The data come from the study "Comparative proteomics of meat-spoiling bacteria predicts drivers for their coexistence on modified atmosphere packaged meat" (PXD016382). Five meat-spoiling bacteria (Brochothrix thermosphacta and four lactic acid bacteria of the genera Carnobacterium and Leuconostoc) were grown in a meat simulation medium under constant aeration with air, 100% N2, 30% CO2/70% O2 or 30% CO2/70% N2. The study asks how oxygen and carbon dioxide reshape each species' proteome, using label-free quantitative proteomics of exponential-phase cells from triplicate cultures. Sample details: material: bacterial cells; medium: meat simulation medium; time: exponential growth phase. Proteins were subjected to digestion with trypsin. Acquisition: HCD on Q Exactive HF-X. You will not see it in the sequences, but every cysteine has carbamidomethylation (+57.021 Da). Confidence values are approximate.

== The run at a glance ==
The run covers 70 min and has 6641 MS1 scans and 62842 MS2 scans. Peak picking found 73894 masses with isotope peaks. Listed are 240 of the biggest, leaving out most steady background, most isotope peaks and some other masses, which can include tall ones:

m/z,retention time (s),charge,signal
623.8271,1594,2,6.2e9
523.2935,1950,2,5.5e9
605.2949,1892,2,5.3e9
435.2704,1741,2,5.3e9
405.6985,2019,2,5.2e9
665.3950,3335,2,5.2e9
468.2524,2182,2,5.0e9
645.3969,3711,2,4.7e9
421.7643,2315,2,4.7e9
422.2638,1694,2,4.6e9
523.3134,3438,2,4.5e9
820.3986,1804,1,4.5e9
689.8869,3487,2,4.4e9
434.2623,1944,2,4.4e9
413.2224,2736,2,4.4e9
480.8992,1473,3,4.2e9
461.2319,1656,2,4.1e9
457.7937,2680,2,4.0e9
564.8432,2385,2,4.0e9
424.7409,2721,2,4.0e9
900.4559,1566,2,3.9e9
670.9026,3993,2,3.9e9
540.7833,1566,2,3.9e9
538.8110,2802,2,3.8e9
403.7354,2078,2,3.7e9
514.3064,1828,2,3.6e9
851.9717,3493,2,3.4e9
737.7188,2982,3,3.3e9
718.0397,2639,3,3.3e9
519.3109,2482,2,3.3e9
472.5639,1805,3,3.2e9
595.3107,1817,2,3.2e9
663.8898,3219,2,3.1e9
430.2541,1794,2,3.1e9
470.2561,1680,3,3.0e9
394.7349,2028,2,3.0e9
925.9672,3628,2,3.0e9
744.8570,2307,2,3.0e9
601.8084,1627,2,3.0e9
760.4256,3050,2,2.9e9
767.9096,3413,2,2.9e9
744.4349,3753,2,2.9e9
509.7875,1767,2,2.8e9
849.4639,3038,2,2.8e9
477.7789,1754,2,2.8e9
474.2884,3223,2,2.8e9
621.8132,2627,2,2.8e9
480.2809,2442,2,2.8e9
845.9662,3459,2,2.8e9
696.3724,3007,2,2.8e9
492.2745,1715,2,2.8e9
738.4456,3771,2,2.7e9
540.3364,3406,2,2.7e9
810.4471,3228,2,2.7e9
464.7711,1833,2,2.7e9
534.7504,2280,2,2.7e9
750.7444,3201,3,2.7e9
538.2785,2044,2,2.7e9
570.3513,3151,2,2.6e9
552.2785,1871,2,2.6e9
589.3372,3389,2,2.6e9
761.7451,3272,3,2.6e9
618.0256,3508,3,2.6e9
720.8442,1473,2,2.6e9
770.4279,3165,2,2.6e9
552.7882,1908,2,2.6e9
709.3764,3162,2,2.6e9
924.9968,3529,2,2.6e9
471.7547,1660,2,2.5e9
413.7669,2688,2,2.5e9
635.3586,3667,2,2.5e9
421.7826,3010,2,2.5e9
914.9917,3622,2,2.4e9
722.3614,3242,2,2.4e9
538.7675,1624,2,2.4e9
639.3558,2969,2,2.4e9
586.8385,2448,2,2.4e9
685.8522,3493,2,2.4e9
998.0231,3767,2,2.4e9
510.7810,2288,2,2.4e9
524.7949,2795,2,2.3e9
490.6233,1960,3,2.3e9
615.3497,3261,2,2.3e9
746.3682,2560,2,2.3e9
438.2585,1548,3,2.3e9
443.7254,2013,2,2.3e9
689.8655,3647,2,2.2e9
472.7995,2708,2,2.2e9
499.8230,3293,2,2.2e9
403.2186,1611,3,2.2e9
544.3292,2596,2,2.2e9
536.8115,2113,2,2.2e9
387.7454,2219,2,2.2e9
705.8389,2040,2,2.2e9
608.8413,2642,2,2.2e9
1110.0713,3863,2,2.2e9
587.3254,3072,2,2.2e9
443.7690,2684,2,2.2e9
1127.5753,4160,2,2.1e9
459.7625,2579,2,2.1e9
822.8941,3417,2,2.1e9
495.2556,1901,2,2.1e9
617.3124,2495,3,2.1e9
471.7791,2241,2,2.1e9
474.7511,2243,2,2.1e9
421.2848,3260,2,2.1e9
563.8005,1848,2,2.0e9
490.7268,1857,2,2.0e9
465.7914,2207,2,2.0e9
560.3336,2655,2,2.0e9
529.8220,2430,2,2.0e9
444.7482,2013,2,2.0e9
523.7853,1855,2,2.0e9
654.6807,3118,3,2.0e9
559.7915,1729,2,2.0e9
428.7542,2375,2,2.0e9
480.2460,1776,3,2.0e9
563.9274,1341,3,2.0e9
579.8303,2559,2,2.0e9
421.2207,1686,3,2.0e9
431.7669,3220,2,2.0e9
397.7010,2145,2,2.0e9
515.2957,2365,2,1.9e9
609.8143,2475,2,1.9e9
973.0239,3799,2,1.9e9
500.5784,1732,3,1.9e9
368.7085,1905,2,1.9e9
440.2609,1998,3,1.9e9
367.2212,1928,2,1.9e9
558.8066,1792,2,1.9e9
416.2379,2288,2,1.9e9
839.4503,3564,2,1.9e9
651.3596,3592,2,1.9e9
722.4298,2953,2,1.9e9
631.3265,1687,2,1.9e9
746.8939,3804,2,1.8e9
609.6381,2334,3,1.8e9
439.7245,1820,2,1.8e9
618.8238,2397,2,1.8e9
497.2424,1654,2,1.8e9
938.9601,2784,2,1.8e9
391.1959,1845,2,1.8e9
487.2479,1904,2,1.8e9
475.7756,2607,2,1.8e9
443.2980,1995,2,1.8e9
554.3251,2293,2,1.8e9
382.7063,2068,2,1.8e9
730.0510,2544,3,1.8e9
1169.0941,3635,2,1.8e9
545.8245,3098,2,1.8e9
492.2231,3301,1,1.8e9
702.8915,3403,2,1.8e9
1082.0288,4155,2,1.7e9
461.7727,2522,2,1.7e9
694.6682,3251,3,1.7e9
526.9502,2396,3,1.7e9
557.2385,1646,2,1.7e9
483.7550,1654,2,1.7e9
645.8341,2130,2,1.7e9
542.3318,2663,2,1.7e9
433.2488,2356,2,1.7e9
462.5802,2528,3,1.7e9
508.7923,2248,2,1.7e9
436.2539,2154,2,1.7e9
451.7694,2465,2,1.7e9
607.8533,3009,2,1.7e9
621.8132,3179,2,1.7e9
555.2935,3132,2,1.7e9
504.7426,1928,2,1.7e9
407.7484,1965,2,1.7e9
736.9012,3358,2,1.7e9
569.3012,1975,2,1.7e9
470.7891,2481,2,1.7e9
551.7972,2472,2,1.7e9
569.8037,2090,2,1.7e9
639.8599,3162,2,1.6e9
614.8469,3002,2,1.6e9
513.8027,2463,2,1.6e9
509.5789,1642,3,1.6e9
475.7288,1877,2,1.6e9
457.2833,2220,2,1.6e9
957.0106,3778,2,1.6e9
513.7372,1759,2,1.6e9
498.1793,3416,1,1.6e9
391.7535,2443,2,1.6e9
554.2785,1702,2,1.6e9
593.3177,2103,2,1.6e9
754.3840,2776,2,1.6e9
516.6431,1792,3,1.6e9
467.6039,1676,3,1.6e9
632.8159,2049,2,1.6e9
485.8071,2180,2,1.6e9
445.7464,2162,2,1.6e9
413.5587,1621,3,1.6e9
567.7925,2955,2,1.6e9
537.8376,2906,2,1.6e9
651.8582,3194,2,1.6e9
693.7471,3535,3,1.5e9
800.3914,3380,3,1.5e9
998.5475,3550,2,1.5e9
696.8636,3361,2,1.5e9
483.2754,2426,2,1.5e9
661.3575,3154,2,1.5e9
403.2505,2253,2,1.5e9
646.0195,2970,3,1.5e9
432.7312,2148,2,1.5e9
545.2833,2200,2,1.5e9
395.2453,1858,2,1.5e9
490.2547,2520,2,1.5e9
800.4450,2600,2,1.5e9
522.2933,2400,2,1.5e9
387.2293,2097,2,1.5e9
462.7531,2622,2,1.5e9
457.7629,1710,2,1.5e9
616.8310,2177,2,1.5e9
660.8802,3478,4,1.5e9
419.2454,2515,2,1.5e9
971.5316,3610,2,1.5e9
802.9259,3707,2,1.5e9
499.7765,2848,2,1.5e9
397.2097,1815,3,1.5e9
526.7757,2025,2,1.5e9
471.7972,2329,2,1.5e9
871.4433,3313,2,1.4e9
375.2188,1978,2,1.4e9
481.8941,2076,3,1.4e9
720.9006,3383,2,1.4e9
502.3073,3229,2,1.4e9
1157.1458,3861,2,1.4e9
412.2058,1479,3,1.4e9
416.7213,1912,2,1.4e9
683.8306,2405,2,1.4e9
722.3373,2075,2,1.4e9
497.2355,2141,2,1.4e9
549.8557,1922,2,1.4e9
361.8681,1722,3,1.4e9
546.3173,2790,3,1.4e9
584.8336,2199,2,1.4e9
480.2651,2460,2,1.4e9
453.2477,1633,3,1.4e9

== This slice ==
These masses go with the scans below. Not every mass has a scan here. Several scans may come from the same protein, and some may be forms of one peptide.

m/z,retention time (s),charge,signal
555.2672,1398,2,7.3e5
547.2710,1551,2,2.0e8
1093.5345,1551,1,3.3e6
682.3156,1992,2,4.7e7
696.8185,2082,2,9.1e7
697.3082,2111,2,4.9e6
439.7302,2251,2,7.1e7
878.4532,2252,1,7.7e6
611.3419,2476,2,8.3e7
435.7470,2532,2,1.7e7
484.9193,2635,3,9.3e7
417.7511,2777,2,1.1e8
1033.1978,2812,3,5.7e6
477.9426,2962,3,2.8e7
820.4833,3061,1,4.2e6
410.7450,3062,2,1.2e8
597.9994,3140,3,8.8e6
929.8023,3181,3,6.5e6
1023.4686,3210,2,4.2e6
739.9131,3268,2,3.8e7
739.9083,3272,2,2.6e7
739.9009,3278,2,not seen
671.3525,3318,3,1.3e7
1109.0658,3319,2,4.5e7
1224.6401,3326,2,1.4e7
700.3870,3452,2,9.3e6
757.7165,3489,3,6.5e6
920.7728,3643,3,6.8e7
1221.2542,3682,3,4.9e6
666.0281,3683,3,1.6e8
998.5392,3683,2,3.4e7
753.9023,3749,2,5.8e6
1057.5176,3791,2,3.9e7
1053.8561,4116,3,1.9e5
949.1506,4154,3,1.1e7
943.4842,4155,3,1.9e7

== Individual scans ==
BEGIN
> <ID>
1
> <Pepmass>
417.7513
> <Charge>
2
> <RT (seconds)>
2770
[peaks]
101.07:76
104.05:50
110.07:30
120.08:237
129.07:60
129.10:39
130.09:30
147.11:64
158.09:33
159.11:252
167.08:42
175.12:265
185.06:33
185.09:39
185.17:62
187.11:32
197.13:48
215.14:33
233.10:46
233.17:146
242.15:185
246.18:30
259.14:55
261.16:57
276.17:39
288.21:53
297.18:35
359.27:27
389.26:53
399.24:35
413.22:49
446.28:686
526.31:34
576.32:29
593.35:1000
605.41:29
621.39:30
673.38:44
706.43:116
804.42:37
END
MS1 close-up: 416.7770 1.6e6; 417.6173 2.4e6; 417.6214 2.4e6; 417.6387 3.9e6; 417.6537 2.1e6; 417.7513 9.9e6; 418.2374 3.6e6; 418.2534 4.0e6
Peptide matches:
#1 GAIFGITR, 50%
#2 GAIFGLTR, 50%
I/L variants: identical fragment masses.
Ion assignments (top candidate): a2+ at 101.07, immonium F at 120.08, b2+ at 129.07, y1-NH3+ at 158.09, y1+ at 175.12, int. IT-H2O at 197.13, int. IT at 215.14, int. IF-CO at 233.17, b3+ at 242.15, y2-NH3+ at 259.14, int. IF at 261.16, y2+ at 276.17, y5++ at 297.18, y3+ at 389.26, y4+ at 446.28, y5-NH3+ at 576.32, y5+ at 593.35, y6+ at 706.43

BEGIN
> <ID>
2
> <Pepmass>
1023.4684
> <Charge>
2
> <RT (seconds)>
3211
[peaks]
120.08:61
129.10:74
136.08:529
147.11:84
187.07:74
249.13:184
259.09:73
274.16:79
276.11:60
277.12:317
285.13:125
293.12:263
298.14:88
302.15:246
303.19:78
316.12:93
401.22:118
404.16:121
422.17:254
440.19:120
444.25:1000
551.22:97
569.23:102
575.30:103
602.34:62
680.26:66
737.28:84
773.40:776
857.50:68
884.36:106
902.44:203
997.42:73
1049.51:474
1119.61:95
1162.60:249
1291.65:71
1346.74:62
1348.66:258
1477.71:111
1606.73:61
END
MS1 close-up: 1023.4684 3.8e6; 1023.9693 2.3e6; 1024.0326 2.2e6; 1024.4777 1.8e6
Peptide matches:
#1 EFYEEGEIFEPTMPAEK, 99%
Ion assignments: immonium F at 120.08, y1-H2O+ at 129.10, immonium Y at 136.08, y1+ at 147.11, int. EG at 187.07, a2+ at 249.13, b2+ at 277.12, int. YE at 293.12, int. PAE at 298.14, int. EEG at 316.12, b3+ at 440.19, y4+ at 444.25, b4-H2O+ at 551.22, b4+ at 569.23, y5+ at 575.30, b5-H2O+ at 680.26, b6-H2O+ at 737.28, y7+ at 773.40, y8+ at 902.44, b8+ at 997.42, y9+ at 1049.51, y10+ at 1162.60, y11+ at 1291.65, y12+ at 1348.66, y13+ at 1477.71

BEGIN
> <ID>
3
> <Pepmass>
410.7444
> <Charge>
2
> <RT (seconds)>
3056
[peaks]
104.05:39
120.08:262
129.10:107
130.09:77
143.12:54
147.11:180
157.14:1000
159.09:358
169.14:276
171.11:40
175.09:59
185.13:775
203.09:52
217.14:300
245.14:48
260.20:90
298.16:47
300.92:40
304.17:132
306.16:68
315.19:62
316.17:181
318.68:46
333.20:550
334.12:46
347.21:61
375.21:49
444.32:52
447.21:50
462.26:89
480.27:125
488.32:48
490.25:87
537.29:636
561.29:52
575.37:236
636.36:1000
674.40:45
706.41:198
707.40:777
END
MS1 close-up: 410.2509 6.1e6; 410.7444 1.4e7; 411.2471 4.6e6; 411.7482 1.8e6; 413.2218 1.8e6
Peptide matches:
#1 LAVGFWK, 99%
Ion assignments: immonium F at 120.08, y1-H2O+ at 129.10, y1-NH3+ at 130.09, int. AV-CO at 143.12, y1+ at 147.11, a2+ at 157.14, immonium W at 159.09, int. AV at 171.11, b2+ at 185.13, int. VGF at 304.17, y2-H2O+ at 315.19, y2-NH3+ at 316.17, y5++ at 318.68, y2+ at 333.20, int. AVGF at 375.21, y3+ at 480.27, int. VGFW at 490.25, y4+ at 537.29, y5+ at 636.36, y6+ at 707.40

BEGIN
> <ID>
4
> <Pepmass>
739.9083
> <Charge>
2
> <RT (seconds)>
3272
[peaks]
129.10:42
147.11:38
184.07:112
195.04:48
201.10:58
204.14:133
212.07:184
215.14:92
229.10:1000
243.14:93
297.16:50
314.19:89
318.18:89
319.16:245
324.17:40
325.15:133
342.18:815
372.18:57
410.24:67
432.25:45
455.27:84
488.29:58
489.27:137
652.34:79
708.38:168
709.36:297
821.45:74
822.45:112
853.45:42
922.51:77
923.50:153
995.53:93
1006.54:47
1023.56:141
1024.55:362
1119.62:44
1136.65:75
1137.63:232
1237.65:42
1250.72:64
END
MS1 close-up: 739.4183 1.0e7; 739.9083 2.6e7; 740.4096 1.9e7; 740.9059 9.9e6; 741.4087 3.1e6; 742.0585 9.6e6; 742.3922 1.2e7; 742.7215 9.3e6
Peptide matches:
#1 NNLLTTIGYGIN[+0.9840]GK, 98%
Ion assignments: y1-H2O+ at 129.10, y1+ at 147.11, a2+ at 201.10, y2+ at 204.14, b2-NH3+ at 212.07, int. LT at 215.14, b2+ at 229.10, a3+ at 314.19, y3+ at 319.16, b3-H2O+ at 324.17, b3-NH3+ at 325.15, b3+ at 342.18, y4+ at 432.25, b4+ at 455.27, y5+ at 489.27, y6+ at 652.34, y7+ at 709.36, y8+ at 822.45, y9+ at 923.50, y10-H2O+ at 1006.54, y10+ at 1024.55, y11-H2O+ at 1119.62, y11+ at 1137.63, y12+ at 1250.72

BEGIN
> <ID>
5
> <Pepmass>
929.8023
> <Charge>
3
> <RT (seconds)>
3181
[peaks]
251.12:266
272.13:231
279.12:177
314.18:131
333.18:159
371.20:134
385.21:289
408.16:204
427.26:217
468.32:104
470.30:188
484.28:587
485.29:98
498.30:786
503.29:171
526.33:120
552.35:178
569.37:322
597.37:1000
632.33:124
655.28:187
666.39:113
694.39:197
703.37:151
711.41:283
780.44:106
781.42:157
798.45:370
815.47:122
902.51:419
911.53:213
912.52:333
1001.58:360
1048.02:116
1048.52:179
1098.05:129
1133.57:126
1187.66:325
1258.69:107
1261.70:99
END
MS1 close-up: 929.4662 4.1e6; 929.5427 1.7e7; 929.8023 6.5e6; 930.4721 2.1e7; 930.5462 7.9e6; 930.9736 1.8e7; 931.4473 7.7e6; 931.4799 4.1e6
Peptide matches:
#1 MFELAVSCINTEEPPKDNTVYLSK selected as M+2, 40%
#2 QAGKITPFNFEEMVDIDASSEAFIK, 5%
Different peptides fit this precursor.
Ion assignments (top candidate): a2+ at 251.12, b2+ at 279.12, b3+ at 408.16, y18++ at 1048.02, y18++ 13C at 1048.52, y11+ at 1261.70

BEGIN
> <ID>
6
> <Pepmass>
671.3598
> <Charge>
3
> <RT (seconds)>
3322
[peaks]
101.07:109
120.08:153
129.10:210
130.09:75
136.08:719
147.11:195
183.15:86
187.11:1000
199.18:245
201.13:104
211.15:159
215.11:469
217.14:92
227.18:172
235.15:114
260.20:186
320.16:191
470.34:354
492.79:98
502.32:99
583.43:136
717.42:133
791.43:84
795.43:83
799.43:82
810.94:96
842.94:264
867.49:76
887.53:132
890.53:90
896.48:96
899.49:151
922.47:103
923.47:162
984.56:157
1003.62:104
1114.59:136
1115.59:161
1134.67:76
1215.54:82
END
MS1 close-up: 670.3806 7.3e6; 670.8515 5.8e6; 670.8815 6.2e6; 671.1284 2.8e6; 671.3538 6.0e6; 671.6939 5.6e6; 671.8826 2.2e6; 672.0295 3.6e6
Peptide matches:
#1 DVISTM[+15.9949]QHDTGIDIPLLK, 90%
Ion assignments: immonium Q at 101.07, y1-H2O+ at 129.10, y1-NH3+ at 130.09, y1+ at 147.11, int. IP-CO at 183.15, a2+ at 187.11, int. LL-CO at 199.18, int. IS at 201.13, int. IP at 211.15, b2+ at 215.11, int. LL at 227.18, y2+ at 260.20, y4+ at 470.34, y5+ at 583.43, y14++ at 799.43, y15-CH4SO++ at 810.94, y15++ at 842.94, y16-CH4SO++ at 867.49, y16++ at 899.49
Another precursor seems to contribute: LYLHHILIMPSYQGQGLSQELLK (4+), giving y6+ at 717.42, y8+ at 887.53, b7+ at 890.53, b8+ at 1003.62, b9+ at 1134.67

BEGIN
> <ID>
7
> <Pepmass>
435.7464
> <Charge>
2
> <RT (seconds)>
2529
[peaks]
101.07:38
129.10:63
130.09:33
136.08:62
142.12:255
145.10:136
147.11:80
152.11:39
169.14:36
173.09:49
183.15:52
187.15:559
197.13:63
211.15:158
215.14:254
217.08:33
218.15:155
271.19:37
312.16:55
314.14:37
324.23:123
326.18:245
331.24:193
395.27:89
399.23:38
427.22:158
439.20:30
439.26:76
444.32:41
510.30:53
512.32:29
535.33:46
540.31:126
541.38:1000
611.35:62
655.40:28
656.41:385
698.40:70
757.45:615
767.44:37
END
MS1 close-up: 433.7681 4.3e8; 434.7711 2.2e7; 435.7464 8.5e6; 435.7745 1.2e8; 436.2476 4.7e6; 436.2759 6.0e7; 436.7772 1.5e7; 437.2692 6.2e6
Peptide matches:
#1 TAYFQIK, 90%
Ion assignments: y1-NH3+ at 130.09, immonium Y at 136.08, a2+ at 145.10, y1+ at 147.11, b2+ at 173.09, precursor-NH3++ at 427.22, y4+ at 535.33, y5+ at 698.40

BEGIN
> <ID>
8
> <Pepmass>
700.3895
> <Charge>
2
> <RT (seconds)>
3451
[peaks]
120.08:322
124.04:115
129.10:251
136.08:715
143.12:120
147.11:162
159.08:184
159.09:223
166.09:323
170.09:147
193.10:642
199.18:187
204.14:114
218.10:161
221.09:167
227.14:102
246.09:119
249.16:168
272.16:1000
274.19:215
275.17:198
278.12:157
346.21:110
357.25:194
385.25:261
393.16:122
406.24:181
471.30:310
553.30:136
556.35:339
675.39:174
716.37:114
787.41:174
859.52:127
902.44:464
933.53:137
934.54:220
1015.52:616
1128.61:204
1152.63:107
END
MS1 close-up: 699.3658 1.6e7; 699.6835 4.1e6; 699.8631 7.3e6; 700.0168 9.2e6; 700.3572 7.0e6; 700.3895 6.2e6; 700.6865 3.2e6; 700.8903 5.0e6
Peptide matches:
#1 TGLIIDAYFSATK, 99%
Ion assignments: immonium F at 120.08, y1-H2O+ at 129.10, immonium Y at 136.08, y1+ at 147.11, b2+ at 159.08, b3+ at 272.16, a4+ at 357.25, b4+ at 385.25, y4+ at 406.24, y5+ at 553.30, y6+ at 716.37, y7+ at 787.41, y8+ at 902.44, y9+ at 1015.52, y10+ at 1128.61

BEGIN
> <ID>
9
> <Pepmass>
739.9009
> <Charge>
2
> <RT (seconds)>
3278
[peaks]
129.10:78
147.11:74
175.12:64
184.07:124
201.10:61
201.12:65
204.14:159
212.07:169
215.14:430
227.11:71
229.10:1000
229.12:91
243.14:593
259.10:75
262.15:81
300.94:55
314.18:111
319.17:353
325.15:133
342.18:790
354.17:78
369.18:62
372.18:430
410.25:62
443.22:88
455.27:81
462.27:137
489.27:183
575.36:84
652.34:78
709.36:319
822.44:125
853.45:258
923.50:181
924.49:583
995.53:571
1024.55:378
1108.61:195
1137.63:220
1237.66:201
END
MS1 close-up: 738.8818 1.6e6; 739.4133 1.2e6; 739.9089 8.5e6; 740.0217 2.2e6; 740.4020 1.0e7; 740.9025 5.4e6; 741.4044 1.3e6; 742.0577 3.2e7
Same precursor as scan 4 and at about the same time. The peaks in common include scan 4's y3+, y5+, y6+, y7+, y8+, y9+, y10+ and y11+.
Peptide matches:
#1 NNLLTTIGYGIN[+0.9840]GK, 90%
Ion assignments: y1-H2O+ at 129.10, y1+ at 147.11, a2+ at 201.10, y2+ at 204.14, b2-NH3+ at 212.07, int. LT at 215.14, b2+ at 229.10, int. IN[+0.9840] at 229.12, a3+ at 314.18, y3+ at 319.17, b3-NH3+ at 325.15, b3+ at 342.18, b4+ at 455.27, y5+ at 489.27, y6+ at 652.34, y7+ at 709.36, y8+ at 822.44, y9+ at 923.50, y10+ at 1024.55, y11+ at 1137.63

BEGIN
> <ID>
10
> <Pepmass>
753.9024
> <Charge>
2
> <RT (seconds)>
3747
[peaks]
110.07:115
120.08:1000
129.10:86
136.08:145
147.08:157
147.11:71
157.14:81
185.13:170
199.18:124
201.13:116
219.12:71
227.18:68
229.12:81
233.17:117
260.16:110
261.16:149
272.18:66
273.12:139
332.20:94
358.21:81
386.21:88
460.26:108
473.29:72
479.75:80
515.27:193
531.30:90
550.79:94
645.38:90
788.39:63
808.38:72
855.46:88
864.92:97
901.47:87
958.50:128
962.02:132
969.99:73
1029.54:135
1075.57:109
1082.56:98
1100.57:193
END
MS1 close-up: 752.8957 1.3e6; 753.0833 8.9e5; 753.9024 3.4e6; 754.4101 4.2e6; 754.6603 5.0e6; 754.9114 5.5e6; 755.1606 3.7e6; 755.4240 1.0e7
Peptide matches:
#1 ASNLETTALGAAFLAG, 99%
Ion assignments: immonium F at 120.08, y2+ at 147.08, int. AL-CO at 157.14, int. AL at 185.13, int. AF at 219.12, int. FL-CO at 233.17, y3+ at 260.16, int. FL at 261.16, b3+ at 273.12, int. AFL at 332.20, a4+ at 358.21, b4+ at 386.21, b8+ at 788.39, b9+ at 901.47, b10+ at 958.50, b11+ at 1029.54, b12-H2O+ at 1082.56, b12+ at 1100.57

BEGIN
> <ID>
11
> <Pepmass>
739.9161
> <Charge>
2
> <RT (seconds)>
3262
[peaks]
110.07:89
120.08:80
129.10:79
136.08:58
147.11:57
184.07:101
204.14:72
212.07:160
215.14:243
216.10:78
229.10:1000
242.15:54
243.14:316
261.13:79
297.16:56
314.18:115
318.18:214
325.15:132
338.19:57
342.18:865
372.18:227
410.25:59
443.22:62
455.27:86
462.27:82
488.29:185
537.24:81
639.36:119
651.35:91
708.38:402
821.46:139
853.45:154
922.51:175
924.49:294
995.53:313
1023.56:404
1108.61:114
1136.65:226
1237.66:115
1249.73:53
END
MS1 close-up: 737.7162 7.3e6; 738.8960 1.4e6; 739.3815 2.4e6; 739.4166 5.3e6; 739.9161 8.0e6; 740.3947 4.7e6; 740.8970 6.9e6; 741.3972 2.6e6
Peptide matches:
#1 NNLLTTIGYGINGK selected as M+1, 99%
Ion assignments: y1-H2O+ at 129.10, immonium Y at 136.08, y1+ at 147.11, y2+ at 204.14, b2-NH3+ at 212.07, int. LT at 215.14, b2+ at 229.10, a3+ at 314.18, y3+ at 318.18, b3-NH3+ at 325.15, b3+ at 342.18, b4+ at 455.27, y5+ at 488.29, y6+ at 651.35, y7+ at 708.38, y8+ at 821.46, y9+ at 922.51, y10+ at 1023.56, y11+ at 1136.65, y12+ at 1249.73

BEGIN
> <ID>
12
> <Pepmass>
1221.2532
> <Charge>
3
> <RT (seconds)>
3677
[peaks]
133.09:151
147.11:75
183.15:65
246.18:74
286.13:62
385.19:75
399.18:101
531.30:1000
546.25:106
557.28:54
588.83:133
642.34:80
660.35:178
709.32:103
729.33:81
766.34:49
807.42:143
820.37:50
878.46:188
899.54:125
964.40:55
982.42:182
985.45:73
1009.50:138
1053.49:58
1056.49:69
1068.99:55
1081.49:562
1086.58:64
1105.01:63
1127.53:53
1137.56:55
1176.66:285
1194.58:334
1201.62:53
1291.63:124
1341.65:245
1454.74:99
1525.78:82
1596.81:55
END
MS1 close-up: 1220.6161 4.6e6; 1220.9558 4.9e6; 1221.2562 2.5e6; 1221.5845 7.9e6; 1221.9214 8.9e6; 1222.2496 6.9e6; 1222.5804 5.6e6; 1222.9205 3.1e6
Peptide matches:
#1 NFHFYGSEVPISGMAGDQQAALFGQMAFEPGMVK, 99%
Ion assignments: y1+ at 147.11, y2+ at 246.18, int. PGM at 286.13, int. PGMV at 385.19, b3+ at 399.18, y5+ at 531.30, b4+ at 546.25, int. PISGMA at 557.28, y6-H2O+ at 642.34, y6+ at 660.35, b5+ at 709.32, b6+ at 766.34, y7+ at 807.42, y8+ at 878.46, b8-H2O+ at 964.40, b8+ at 982.42, y9+ at 1009.50, a9+ at 1053.49, b20++ at 1068.99, b9+ at 1081.49, y10+ at 1137.56, y11+ at 1194.58, b11+ at 1291.63, y12+ at 1341.65, y13+ at 1454.74, y14+ at 1525.78, y15+ at 1596.81

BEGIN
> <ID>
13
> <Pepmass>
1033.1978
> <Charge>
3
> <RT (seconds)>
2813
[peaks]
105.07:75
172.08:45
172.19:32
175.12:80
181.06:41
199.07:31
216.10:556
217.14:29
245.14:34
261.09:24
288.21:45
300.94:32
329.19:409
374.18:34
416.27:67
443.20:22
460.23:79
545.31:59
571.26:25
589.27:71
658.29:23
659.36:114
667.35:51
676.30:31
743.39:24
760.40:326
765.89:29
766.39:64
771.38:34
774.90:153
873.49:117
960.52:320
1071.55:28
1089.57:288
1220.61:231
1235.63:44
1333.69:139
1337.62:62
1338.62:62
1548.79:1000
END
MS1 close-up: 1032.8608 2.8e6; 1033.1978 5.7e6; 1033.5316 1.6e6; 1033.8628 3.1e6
Peptide matches: unassigned

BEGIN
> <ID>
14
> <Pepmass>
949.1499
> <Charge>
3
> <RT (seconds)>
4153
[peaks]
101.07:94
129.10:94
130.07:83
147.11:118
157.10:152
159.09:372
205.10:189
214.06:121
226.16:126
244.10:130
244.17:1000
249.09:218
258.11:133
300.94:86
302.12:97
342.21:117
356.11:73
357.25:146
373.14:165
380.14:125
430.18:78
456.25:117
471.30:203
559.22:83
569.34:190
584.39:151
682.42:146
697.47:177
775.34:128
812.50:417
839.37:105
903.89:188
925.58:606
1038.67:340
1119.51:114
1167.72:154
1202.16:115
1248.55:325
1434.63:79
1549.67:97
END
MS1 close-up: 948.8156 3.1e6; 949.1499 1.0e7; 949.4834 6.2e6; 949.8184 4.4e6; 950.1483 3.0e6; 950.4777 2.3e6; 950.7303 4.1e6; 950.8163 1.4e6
Peptide matches:
#1 TM[+15.9949]MFNIHDLEWDQEILDLLNIPK selected as M+1, 95%
Ion assignments: immonium Q at 101.07, y1-H2O+ at 129.10, y1+ at 147.11, immonium W at 159.09, y2-H2O+ at 226.16, int. DQ at 244.10, y2+ at 244.17, b2+ at 249.09, int. QE at 258.11, int. WD at 302.12, int. ILD at 342.21, y3+ at 357.25, int. DQE at 373.14, b3+ at 380.14, int. WDQ at 430.18, int. DLLN at 456.25, y4+ at 471.30, int. EWDQ at 559.22, y5+ at 584.39, y6+ at 697.47, b12++ at 775.34, y7+ at 812.50, b13++ at 839.37, b14++ at 903.89, y8+ at 925.58, y9+ at 1038.67, b9+ at 1119.51, y10+ at 1167.72, b10+ at 1248.55, b11+ at 1434.63, b12+ at 1549.67

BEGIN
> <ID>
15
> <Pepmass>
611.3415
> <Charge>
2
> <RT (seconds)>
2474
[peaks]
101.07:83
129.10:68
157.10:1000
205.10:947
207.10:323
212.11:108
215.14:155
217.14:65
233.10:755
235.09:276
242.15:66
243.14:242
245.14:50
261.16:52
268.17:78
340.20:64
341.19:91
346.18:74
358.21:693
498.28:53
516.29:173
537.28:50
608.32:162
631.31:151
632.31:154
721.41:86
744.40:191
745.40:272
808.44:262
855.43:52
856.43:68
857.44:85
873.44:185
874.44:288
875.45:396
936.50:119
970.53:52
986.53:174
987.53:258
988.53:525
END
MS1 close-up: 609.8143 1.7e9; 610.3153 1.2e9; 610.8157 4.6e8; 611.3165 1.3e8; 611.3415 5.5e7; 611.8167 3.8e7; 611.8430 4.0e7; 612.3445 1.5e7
Peptide matches:
#1 ATLQSIAYQAR, 90%
Ion assignments: immonium Q at 101.07, b3-H2O+ at 268.17, y9-H2O++ at 516.29, y4+ at 537.28, y5+ at 608.32, y6+ at 721.41, y7+ at 808.44, y8+ at 936.50
Another precursor seems to contribute: TMIELDGTPNK (2+), giving b2+ at 233.10, y2+ at 261.16, b3+ at 346.18, y3+ at 358.21, y6+ at 631.31, y7+ at 744.40, y8+ at 873.44, y9+ at 986.53

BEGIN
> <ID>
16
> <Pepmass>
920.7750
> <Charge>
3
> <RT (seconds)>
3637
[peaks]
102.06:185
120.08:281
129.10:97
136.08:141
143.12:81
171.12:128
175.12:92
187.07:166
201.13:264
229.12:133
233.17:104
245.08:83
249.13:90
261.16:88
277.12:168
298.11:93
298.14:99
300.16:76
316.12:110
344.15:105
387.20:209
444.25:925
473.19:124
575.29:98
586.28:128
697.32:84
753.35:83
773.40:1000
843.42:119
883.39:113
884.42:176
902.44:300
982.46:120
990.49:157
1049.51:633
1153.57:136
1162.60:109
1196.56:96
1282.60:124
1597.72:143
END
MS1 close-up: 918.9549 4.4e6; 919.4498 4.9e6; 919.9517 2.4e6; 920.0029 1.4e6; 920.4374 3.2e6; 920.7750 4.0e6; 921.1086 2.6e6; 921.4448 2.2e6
Peptide matches:
#1 DLDELKEFYEEGEIFEPTMPAEK selected as M+1, 99%
Ion assignments: immonium E at 102.06, immonium F at 120.08, y1-H2O+ at 129.10, immonium Y at 136.08, int. EG at 187.07, a2+ at 201.13, b2+ at 229.12, int. IF-CO at 233.17, int. DE at 245.08, int. EF-CO at 249.13, int. IF at 261.16, int. EF at 277.12, int. EEG-H2O at 298.11, int. PAE at 298.14, int. GEI at 300.16, int. EEG at 316.12, b3+ at 344.15, y7++ at 387.20, y4+ at 444.25, b4+ at 473.19, y5+ at 575.29, b5+ at 586.28, b11-H2O++ at 697.32, y7+ at 773.40, b7+ at 843.42, y8+ at 902.44, b8+ at 990.49, y9+ at 1049.51, y10+ at 1162.60, b10+ at 1282.60, b13+ at 1597.72

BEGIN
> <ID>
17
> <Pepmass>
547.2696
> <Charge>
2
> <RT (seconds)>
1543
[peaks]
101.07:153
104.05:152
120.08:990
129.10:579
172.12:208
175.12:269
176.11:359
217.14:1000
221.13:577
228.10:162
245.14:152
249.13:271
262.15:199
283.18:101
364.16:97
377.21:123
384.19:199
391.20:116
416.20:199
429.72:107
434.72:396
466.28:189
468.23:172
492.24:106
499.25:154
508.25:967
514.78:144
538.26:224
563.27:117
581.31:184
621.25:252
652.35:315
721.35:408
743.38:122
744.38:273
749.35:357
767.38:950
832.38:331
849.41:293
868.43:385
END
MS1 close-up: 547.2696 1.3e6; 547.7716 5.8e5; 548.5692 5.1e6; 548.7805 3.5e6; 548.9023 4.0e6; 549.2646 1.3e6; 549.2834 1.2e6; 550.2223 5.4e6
Peptide matches:
#1 MIQSAADTEK, 99%
Ion assignments: immonium Q at 101.07, immonium M at 104.05, y1-H2O+ at 129.10, a2+ at 217.14, b2+ at 245.14, y3+ at 377.21, y8-H2O++ at 416.20, y4+ at 492.24, precursor-H2O++ at 538.26, y5+ at 563.27, y7+ at 721.35, y8-NH3+ at 832.38, y8+ at 849.41

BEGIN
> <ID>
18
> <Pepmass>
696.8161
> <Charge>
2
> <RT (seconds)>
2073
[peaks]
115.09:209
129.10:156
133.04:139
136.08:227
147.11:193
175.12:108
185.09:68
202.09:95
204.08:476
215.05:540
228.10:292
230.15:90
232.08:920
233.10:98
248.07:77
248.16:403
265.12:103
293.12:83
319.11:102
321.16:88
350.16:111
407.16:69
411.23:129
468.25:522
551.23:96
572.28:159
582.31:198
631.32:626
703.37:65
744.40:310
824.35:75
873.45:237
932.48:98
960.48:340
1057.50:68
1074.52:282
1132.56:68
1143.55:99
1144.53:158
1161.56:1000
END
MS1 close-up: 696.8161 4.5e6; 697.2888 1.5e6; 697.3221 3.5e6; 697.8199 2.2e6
Peptide matches:
#1 ACSNSEIYGYTK, 99%
Ion assignments: y1-H2O+ at 129.10, immonium C(cam) at 133.04, immonium Y at 136.08, y1+ at 147.11, int. SN at 202.09, a2+ at 204.08, y2-H2O+ at 230.15, b2+ at 232.08, int. CS at 248.07, y2+ at 248.16, int. YT at 265.12, b3+ at 319.11, y3+ at 411.23, y4+ at 468.25, y10-H2O++ at 572.28, y5+ at 631.32, y6+ at 744.40, y7+ at 873.45, y8+ at 960.48, y9-NH3+ at 1057.50, y9+ at 1074.52, y10-H2O+ at 1143.55, y10-NH3+ at 1144.53, y10+ at 1161.56

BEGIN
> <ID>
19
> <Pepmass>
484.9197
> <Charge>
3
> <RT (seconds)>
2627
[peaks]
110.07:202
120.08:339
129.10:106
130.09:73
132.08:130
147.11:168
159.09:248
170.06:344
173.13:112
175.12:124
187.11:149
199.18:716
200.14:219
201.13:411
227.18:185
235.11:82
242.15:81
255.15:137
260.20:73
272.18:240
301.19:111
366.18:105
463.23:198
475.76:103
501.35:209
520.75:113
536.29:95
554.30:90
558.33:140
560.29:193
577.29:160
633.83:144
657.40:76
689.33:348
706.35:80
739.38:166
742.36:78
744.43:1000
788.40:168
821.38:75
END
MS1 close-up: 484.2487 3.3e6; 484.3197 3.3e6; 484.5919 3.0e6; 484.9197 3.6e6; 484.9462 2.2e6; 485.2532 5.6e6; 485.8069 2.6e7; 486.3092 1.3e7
Peptide matches:
#1 WILDHVEGAQER, 99%
Ion assignments: immonium H at 110.07, immonium W at 159.09, y1+ at 175.12, a2+ at 272.18, int. LDH at 366.18, y8++ at 463.23, y9++ at 520.75, y5+ at 560.29, y10++ at 577.29, y11++ at 633.83, y6+ at 689.33, y7+ at 788.40
Another precursor seems to contribute: LISVSGIGPK (2+), giving y1+ at 147.11, b2+ at 227.18, y3+ at 301.19, y6+ at 558.33, y7+ at 657.40, y8+ at 744.43

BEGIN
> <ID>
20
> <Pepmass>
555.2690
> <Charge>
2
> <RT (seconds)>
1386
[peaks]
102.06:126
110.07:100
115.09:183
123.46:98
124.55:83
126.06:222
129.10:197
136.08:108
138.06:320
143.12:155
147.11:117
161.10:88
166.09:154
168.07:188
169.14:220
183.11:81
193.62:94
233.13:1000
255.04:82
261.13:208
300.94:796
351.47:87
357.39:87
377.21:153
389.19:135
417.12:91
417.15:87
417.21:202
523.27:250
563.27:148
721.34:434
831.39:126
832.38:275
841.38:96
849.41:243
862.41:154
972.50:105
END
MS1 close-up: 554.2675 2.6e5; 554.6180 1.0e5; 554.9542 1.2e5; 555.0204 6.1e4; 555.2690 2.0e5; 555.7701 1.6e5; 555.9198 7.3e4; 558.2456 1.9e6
Compared with scan 17, this peptide measures about 16.00 Da heavier. Shared peaks include scan 17's y3+, y5+, y7+ and y8+. Moved by the same mass: that scan's b2+ to 261.13.
Peptide matches:
#1 M[+15.9949]IQSAADTEK, 99%
Ion assignments: immonium E at 102.06, y1-H2O+ at 129.10, y1+ at 147.11, a2+ at 233.13, b2+ at 261.13, y3+ at 377.21, b3+ at 389.19, precursor-CH4SO++ at 523.27, y5+ at 563.27, y7+ at 721.34, y8-H2O+ at 831.39, y8-NH3+ at 832.38, y8+ at 849.41

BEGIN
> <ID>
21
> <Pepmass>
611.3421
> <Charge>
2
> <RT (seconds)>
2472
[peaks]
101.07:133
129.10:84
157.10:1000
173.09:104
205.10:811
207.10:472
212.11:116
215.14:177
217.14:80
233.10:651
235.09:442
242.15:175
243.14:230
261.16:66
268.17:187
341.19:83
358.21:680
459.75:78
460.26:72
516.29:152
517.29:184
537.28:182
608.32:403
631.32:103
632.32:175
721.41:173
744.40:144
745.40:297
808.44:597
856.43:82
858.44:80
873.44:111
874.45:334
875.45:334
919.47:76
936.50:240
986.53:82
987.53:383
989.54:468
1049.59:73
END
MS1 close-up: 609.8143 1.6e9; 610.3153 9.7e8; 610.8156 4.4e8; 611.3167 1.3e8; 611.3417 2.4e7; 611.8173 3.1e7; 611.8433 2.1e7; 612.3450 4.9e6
The same precursor as scan 15 and at about the same time. Recurring here: that scan's y4+, y5+, y6+, y7+ and y8+.
Peptide matches:
#1 ATLQSIAYQAR, 99%
Ion assignments: immonium Q at 101.07, b2+ at 173.09, b3-H2O+ at 268.17, y8-H2O++ at 459.75, y9-H2O++ at 516.29, y4+ at 537.28, y5+ at 608.32, y6+ at 721.41, y7+ at 808.44, y8-NH3+ at 919.47, y8+ at 936.50, y9+ at 1049.59
Another precursor seems to contribute: TMIELDGTPNK (2+), giving b2+ at 233.10, y2+ at 261.16, y3+ at 358.21, y6+ at 631.32, y7+ at 744.40, y8+ at 873.44, y9+ at 986.53

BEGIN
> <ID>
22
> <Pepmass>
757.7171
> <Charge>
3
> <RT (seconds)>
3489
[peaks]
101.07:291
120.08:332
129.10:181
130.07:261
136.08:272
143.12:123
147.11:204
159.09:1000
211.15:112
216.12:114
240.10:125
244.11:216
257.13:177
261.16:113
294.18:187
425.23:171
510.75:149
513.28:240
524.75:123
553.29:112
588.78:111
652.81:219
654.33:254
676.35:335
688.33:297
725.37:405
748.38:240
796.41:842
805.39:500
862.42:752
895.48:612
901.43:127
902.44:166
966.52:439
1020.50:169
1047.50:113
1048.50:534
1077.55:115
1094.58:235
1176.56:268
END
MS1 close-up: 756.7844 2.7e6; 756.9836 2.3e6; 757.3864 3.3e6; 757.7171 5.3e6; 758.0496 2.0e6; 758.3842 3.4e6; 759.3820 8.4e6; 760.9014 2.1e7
Peptide matches:
#1 RENLYEGWQQAVAATQMFK selected as M+1, 99%
Ion assignments: immonium Q at 101.07, immonium F at 120.08, y1-H2O+ at 129.10, immonium Y at 136.08, y1+ at 147.11, immonium W at 159.09, int. GW-CO at 216.12, int. GW at 244.11, int. QQ at 257.13, y2+ at 294.18, y3+ at 425.23, b4+ at 513.28, b8++ at 524.75, y4+ at 553.29, b9++ at 588.78, b10++ at 652.81, y5+ at 654.33, b5+ at 676.35, b11++ at 688.33, y6+ at 725.37, y7+ at 796.41, b6+ at 805.39, b7+ at 862.42, y8+ at 895.48, y9+ at 966.52, a8+ at 1020.50, b8+ at 1048.50, y10-NH3+ at 1077.55, y10+ at 1094.58, b9+ at 1176.56

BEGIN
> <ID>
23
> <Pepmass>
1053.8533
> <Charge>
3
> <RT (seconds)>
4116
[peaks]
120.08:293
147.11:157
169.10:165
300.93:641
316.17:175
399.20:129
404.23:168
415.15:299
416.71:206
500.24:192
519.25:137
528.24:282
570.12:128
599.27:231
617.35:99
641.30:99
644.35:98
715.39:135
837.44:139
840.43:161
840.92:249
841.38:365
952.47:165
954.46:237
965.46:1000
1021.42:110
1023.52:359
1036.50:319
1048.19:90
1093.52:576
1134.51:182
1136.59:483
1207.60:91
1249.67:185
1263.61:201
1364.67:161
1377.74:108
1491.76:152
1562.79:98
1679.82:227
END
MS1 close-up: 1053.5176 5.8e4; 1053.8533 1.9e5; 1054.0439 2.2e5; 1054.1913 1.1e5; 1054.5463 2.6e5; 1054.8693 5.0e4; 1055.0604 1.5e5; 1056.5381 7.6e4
Peptide matches:
#1 IAMESTSADDIFVVPAFTGLGAPYWDSAAR selected as M+1, 90%
Ion assignments: immonium F at 120.08, b3+ at 316.17, y4+ at 404.23, y5+ at 519.25, y16++ at 840.43, y8+ at 965.46, b10+ at 1021.42, y9+ at 1036.50, y10+ at 1093.52, b11+ at 1134.51, y12+ at 1263.61, y13+ at 1364.67, y16+ at 1679.82

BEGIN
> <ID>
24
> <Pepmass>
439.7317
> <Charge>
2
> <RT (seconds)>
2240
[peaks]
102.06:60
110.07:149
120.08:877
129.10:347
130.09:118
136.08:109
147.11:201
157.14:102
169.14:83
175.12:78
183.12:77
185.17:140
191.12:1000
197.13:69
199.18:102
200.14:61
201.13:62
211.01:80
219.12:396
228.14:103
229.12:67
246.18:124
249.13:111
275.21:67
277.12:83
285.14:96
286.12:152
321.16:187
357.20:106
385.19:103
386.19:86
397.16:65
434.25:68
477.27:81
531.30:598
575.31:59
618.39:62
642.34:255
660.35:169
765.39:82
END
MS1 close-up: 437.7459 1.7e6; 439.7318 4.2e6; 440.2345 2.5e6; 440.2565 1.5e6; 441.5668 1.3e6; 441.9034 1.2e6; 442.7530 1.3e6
Compared with scan 12, this peptide measures about 2783.29 Da lighter. Shared peaks include scan 12's y1+, y2+, y5+ and y6+.
Peptide matches:
#1 AFEPGMVK, 99%
Ion assignments: immonium E at 102.06, immonium F at 120.08, y1-H2O+ at 129.10, y1-NH3+ at 130.09, y1+ at 147.11, a2+ at 191.12, b2+ at 219.12, y2+ at 246.18, int. FE-CO at 249.13, int. FE at 277.12, int. PGM at 286.12, int. PGMV at 385.19, y4+ at 434.25, y5+ at 531.30, y6-H2O+ at 642.34, y6+ at 660.35

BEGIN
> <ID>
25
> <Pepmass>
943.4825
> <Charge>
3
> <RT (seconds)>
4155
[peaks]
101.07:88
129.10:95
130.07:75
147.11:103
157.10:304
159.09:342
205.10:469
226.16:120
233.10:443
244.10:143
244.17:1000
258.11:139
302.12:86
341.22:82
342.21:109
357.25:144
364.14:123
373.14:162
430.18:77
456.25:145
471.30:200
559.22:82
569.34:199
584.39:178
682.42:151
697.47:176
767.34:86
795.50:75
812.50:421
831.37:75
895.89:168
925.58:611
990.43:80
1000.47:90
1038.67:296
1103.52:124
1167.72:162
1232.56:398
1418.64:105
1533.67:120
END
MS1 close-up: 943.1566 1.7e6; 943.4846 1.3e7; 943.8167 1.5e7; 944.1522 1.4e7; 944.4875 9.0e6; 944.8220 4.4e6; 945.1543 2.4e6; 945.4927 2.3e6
Peptide matches:
#1 TMMFNIHDLEWDQEILDLLNIPK, 99%
Ion assignments: immonium Q at 101.07, y1-H2O+ at 129.10, y1+ at 147.11, immonium W at 159.09, a2+ at 205.10, y2-H2O+ at 226.16, b2+ at 233.10, int. DQ at 244.10, y2+ at 244.17, int. QE at 258.11, int. WD at 302.12, int. LLN at 341.22, int. ILD at 342.21, y3+ at 357.25, b3+ at 364.14, int. DQE at 373.14, int. WDQ at 430.18, int. DLLN at 456.25, y4+ at 471.30, int. EWDQ at 559.22, y5+ at 584.39, y6+ at 697.47, b12++ at 767.34, y7+ at 812.50, b13++ at 831.37, b14++ at 895.89, y8+ at 925.58, b8+ at 990.43, b16-NH3++ at 1000.47, y9+ at 1038.67, b9+ at 1103.52, y10+ at 1167.72, b10+ at 1232.56, b11+ at 1418.64, b12+ at 1533.67

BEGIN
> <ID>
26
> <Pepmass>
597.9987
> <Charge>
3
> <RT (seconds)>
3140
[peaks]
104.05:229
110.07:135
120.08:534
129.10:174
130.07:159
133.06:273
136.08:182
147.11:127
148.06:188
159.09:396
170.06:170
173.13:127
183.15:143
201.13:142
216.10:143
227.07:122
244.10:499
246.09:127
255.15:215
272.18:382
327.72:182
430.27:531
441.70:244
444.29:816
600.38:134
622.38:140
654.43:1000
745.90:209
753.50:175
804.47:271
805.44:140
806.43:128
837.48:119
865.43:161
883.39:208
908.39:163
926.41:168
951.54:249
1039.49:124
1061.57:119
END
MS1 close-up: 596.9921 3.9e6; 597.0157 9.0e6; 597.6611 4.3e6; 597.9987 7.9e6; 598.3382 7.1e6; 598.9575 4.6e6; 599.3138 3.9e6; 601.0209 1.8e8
Peptide matches:
#1 EKGYEMTSIVPIPTVK, 90%
Ion assignments: immonium M at 104.05, y1-H2O+ at 129.10, immonium Y at 136.08, y1+ at 147.11, y6++ at 327.72, y4+ at 444.29, y6+ at 654.43, y7+ at 753.50, b8-H2O+ at 908.39, b8+ at 926.41, b9+ at 1039.49

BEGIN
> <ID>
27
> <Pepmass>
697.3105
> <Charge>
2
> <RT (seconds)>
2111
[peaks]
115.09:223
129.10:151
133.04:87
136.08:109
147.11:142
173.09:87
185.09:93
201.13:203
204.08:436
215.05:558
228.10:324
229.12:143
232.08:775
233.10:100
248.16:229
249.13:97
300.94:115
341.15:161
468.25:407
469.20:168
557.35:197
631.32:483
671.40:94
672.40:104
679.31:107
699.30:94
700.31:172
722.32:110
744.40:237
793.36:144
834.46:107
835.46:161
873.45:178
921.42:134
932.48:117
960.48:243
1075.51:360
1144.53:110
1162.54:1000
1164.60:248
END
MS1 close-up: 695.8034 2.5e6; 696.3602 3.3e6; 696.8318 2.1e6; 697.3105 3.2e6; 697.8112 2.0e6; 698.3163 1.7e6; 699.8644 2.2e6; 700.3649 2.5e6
Against scan 18, this peptide measures about 0.99 Da heavier. The peaks in common include scan 18's b2+, y1+, y2+, y4+, y5+, y6+, y7+ and y8+. Moved by the same mass: that scan's y9+ to 1075.51, y10+ to 1162.54.
Peptide matches:
#1 ACSN[+0.9840]SEIYGYTK, 99%
Ion assignments: y1-H2O+ at 129.10, immonium C(cam) at 133.04, immonium Y at 136.08, y1+ at 147.11, a2+ at 204.08, b2+ at 232.08, y2+ at 248.16, y4+ at 468.25, y5+ at 631.32, y6+ at 744.40, y7+ at 873.45, y8+ at 960.48, y9+ at 1075.51, y10-H2O+ at 1144.53, y10+ at 1162.54

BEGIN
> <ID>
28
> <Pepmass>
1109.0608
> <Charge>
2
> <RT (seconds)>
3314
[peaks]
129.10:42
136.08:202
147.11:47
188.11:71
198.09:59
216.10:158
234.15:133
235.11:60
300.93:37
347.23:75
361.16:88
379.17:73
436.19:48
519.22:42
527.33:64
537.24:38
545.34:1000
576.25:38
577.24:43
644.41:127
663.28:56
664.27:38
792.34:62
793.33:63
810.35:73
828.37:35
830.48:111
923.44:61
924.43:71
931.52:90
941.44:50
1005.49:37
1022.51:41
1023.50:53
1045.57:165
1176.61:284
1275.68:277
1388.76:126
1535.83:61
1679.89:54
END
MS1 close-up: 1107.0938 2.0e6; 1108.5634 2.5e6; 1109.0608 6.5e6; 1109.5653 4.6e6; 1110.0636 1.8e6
Peptide matches:
#1 NTYGTGSFIVMNTGEVPTLSK selected as M+1, 99%
Ion assignments: y1-H2O+ at 129.10, immonium Y at 136.08, y1+ at 147.11, a2+ at 188.11, b2-H2O+ at 198.09, b2+ at 216.10, y2+ at 234.15, int. SF at 235.11, y3+ at 347.23, b3-H2O+ at 361.16, b3+ at 379.17, b4+ at 436.19, b5-H2O+ at 519.22, y5-H2O+ at 527.33, b5+ at 537.24, y5+ at 545.34, b6-H2O+ at 576.25, y6+ at 644.41, b7-H2O+ at 663.28, b7-NH3+ at 664.27, b8-H2O+ at 810.35, b8+ at 828.37, y8+ at 830.48, b9-H2O+ at 923.44, b9-NH3+ at 924.43, y9+ at 931.52, b9+ at 941.44, b10-H2O+ at 1022.51, b10-NH3+ at 1023.50, y10+ at 1045.57, y11+ at 1176.61, y12+ at 1275.68, y13+ at 1388.76, y14+ at 1535.83, y16+ at 1679.89

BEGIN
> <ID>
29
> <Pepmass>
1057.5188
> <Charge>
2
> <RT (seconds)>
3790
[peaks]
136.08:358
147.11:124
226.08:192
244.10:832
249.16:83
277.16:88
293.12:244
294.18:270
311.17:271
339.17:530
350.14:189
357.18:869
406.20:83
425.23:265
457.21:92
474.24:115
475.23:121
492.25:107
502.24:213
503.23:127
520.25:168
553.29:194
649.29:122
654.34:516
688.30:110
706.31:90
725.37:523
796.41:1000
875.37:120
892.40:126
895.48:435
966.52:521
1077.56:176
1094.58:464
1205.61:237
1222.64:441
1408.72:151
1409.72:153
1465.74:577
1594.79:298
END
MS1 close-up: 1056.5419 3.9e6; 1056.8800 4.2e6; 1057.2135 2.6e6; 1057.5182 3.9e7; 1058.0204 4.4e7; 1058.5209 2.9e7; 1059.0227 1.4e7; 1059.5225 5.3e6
Peptide matches:
#1 ENLYEGWQQAVAATQMFK, 99%
Ion assignments: immonium Y at 136.08, y1+ at 147.11, b2-H2O+ at 226.08, b2+ at 244.10, y2-NH3+ at 277.16, int. YE at 293.12, y2+ at 294.18, b3-H2O+ at 339.17, int. YEG at 350.14, b3+ at 357.18, int. LYE at 406.20, y3+ at 425.23, a4+ at 492.25, b4-H2O+ at 502.24, b4+ at 520.25, y4+ at 553.29, b5+ at 649.29, y5+ at 654.34, b6-H2O+ at 688.30, b6+ at 706.31, y6+ at 725.37, y7+ at 796.41, b7-NH3+ at 875.37, b7+ at 892.40, y8+ at 895.48, y9+ at 966.52, y10-NH3+ at 1077.56, y10+ at 1094.58, y11-NH3+ at 1205.61, y11+ at 1222.64, y12+ at 1408.72, y12+ 13C at 1409.72, y13+ at 1465.74, y14+ at 1594.79

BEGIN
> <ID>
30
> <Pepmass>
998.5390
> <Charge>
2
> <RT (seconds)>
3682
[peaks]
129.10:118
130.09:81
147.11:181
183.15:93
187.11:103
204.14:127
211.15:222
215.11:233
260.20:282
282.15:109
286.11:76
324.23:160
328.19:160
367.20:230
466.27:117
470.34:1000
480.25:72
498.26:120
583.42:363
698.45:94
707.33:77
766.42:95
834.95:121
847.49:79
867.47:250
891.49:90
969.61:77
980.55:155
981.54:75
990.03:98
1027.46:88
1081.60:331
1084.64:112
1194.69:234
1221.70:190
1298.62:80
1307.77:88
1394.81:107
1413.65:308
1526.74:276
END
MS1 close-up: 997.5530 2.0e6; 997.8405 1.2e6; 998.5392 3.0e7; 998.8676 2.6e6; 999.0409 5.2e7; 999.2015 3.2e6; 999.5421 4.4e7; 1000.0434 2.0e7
Compared with scan 6, the neutral mass is about 15.99 Da lighter. Recurring here: that scan's b2+, y1+, y2+, y4+ and y5+. Moved by the same mass, divided by the ion's charge: that scan's y15++ to 834.95, y16++ to 891.49.
Peptide matches:
#1 DVISTMQHDTGIDIPLLK, 99%
Ion assignments: y1-H2O+ at 129.10, y1-NH3+ at 130.09, y1+ at 147.11, int. IP-CO at 183.15, a2+ at 187.11, int. IP at 211.15, b2+ at 215.11, y2+ at 260.20, int. IPL at 324.23, b3+ at 328.19, y4+ at 470.34, b5-H2O+ at 498.26, y5+ at 583.42, y6+ at 698.45, b13++ at 707.33, y15++ at 834.95, y16++ at 891.49, y9+ at 969.61, precursor-NH3++ at 990.03, b9+ at 1027.46, y10+ at 1084.64, y11+ at 1221.70, b12+ at 1298.62, b13+ at 1413.65, b14+ at 1526.74

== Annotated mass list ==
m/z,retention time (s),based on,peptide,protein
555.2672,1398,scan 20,M[+15.9949]IQSAADTEK,glpK
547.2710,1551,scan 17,MIQSAADTEK,glpK
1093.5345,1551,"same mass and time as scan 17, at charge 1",MIQSAADTEK,glpK
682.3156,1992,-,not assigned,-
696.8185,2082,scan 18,ACSNSEIYGYTK,glpK
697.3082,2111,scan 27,ACSN[+0.9840]SEIYGYTK,glpK
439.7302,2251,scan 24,AFEPGMVK,glpK
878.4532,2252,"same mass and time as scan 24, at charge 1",AFEPGMVK,glpK
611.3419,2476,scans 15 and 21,ATLQSIAYQAR,glpK
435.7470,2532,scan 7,TAYFQIK,Replication protein RepB (A0A1Z5AXF0)
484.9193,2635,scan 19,WILDHVEGAQER,glpK
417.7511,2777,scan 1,GAIFGITR (I or L uncertain),glpK
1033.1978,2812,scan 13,not assigned,-
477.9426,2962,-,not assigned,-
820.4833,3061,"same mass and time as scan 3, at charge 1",LAVGFWK,glpK
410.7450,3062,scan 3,LAVGFWK,glpK
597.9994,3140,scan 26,EKGYEMTSIVPIPTVK,Replication protein RepB (A0A1Z5AXF0)
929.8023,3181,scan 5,MFELAVSCINTEEPPKDNTVYLSK selected as M+2 (only a guess),"Replication protein RepB (A0A1Z5AXF0), if the peptide is right"
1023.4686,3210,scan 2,EFYEEGEIFEPTMPAEK,glpK
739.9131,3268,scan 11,NNLLTTIGYGINGK selected as M+1,glpK
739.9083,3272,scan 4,NNLLTTIGYGIN[+0.9840]GK,glpK
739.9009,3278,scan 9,NNLLTTIGYGIN[+0.9840]GK,glpK
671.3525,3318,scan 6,DVISTM[+15.9949]QHDTGIDIPLLK,glpK
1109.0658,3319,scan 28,NTYGTGSFIVMNTGEVPTLSK selected as M+1,glpK
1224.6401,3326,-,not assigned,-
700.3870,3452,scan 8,TGLIIDAYFSATK,glpK
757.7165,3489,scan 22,RENLYEGWQQAVAATQMFK selected as M+1,glpK
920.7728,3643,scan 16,DLDELKEFYEEGEIFEPTMPAEK selected as M+1,glpK
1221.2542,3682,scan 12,NFHFYGSEVPISGMAGDQQAALFGQMAFEPGMVK,glpK
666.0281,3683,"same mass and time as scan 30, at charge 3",DVISTMQHDTGIDIPLLK,glpK
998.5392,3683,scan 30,DVISTMQHDTGIDIPLLK,glpK
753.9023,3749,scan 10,ASNLETTALGAAFLAG,glpK
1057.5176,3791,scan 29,ENLYEGWQQAVAATQMFK,glpK
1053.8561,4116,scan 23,IAMESTSADDIFVVPAFTGLGAPYWDSAAR selected as M+1,glpK
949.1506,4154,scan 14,TM[+15.9949]MFNIHDLEWDQEILDLLNIPK selected as M+1,glpK
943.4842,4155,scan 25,TMMFNIHDLEWDQEILDLLNIPK,glpK

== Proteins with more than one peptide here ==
- Scans 1, 2, 3, 4, 6, 8, 9, 10, 11, 12, 14, 15, 16, 17, 18, 19, 20, 21, 22, 23, 24, 25, 27, 28, 29 and 30: 19 peptides of Glycerol kinase (glpK, A0AAW9JWY8). These scans cover residues 129-141, 144-155, 190-212, 218-298, 323-370, 380-408 and 434-498 of its 502 residues.
- Scans 7 and 26: 2 peptides of Replication protein RepB (BN424_pb0002, A0A1Z5AXF0). These scans cover residues 96-102 and 106-121 of its 133 residues. Scan 5 may belong here too.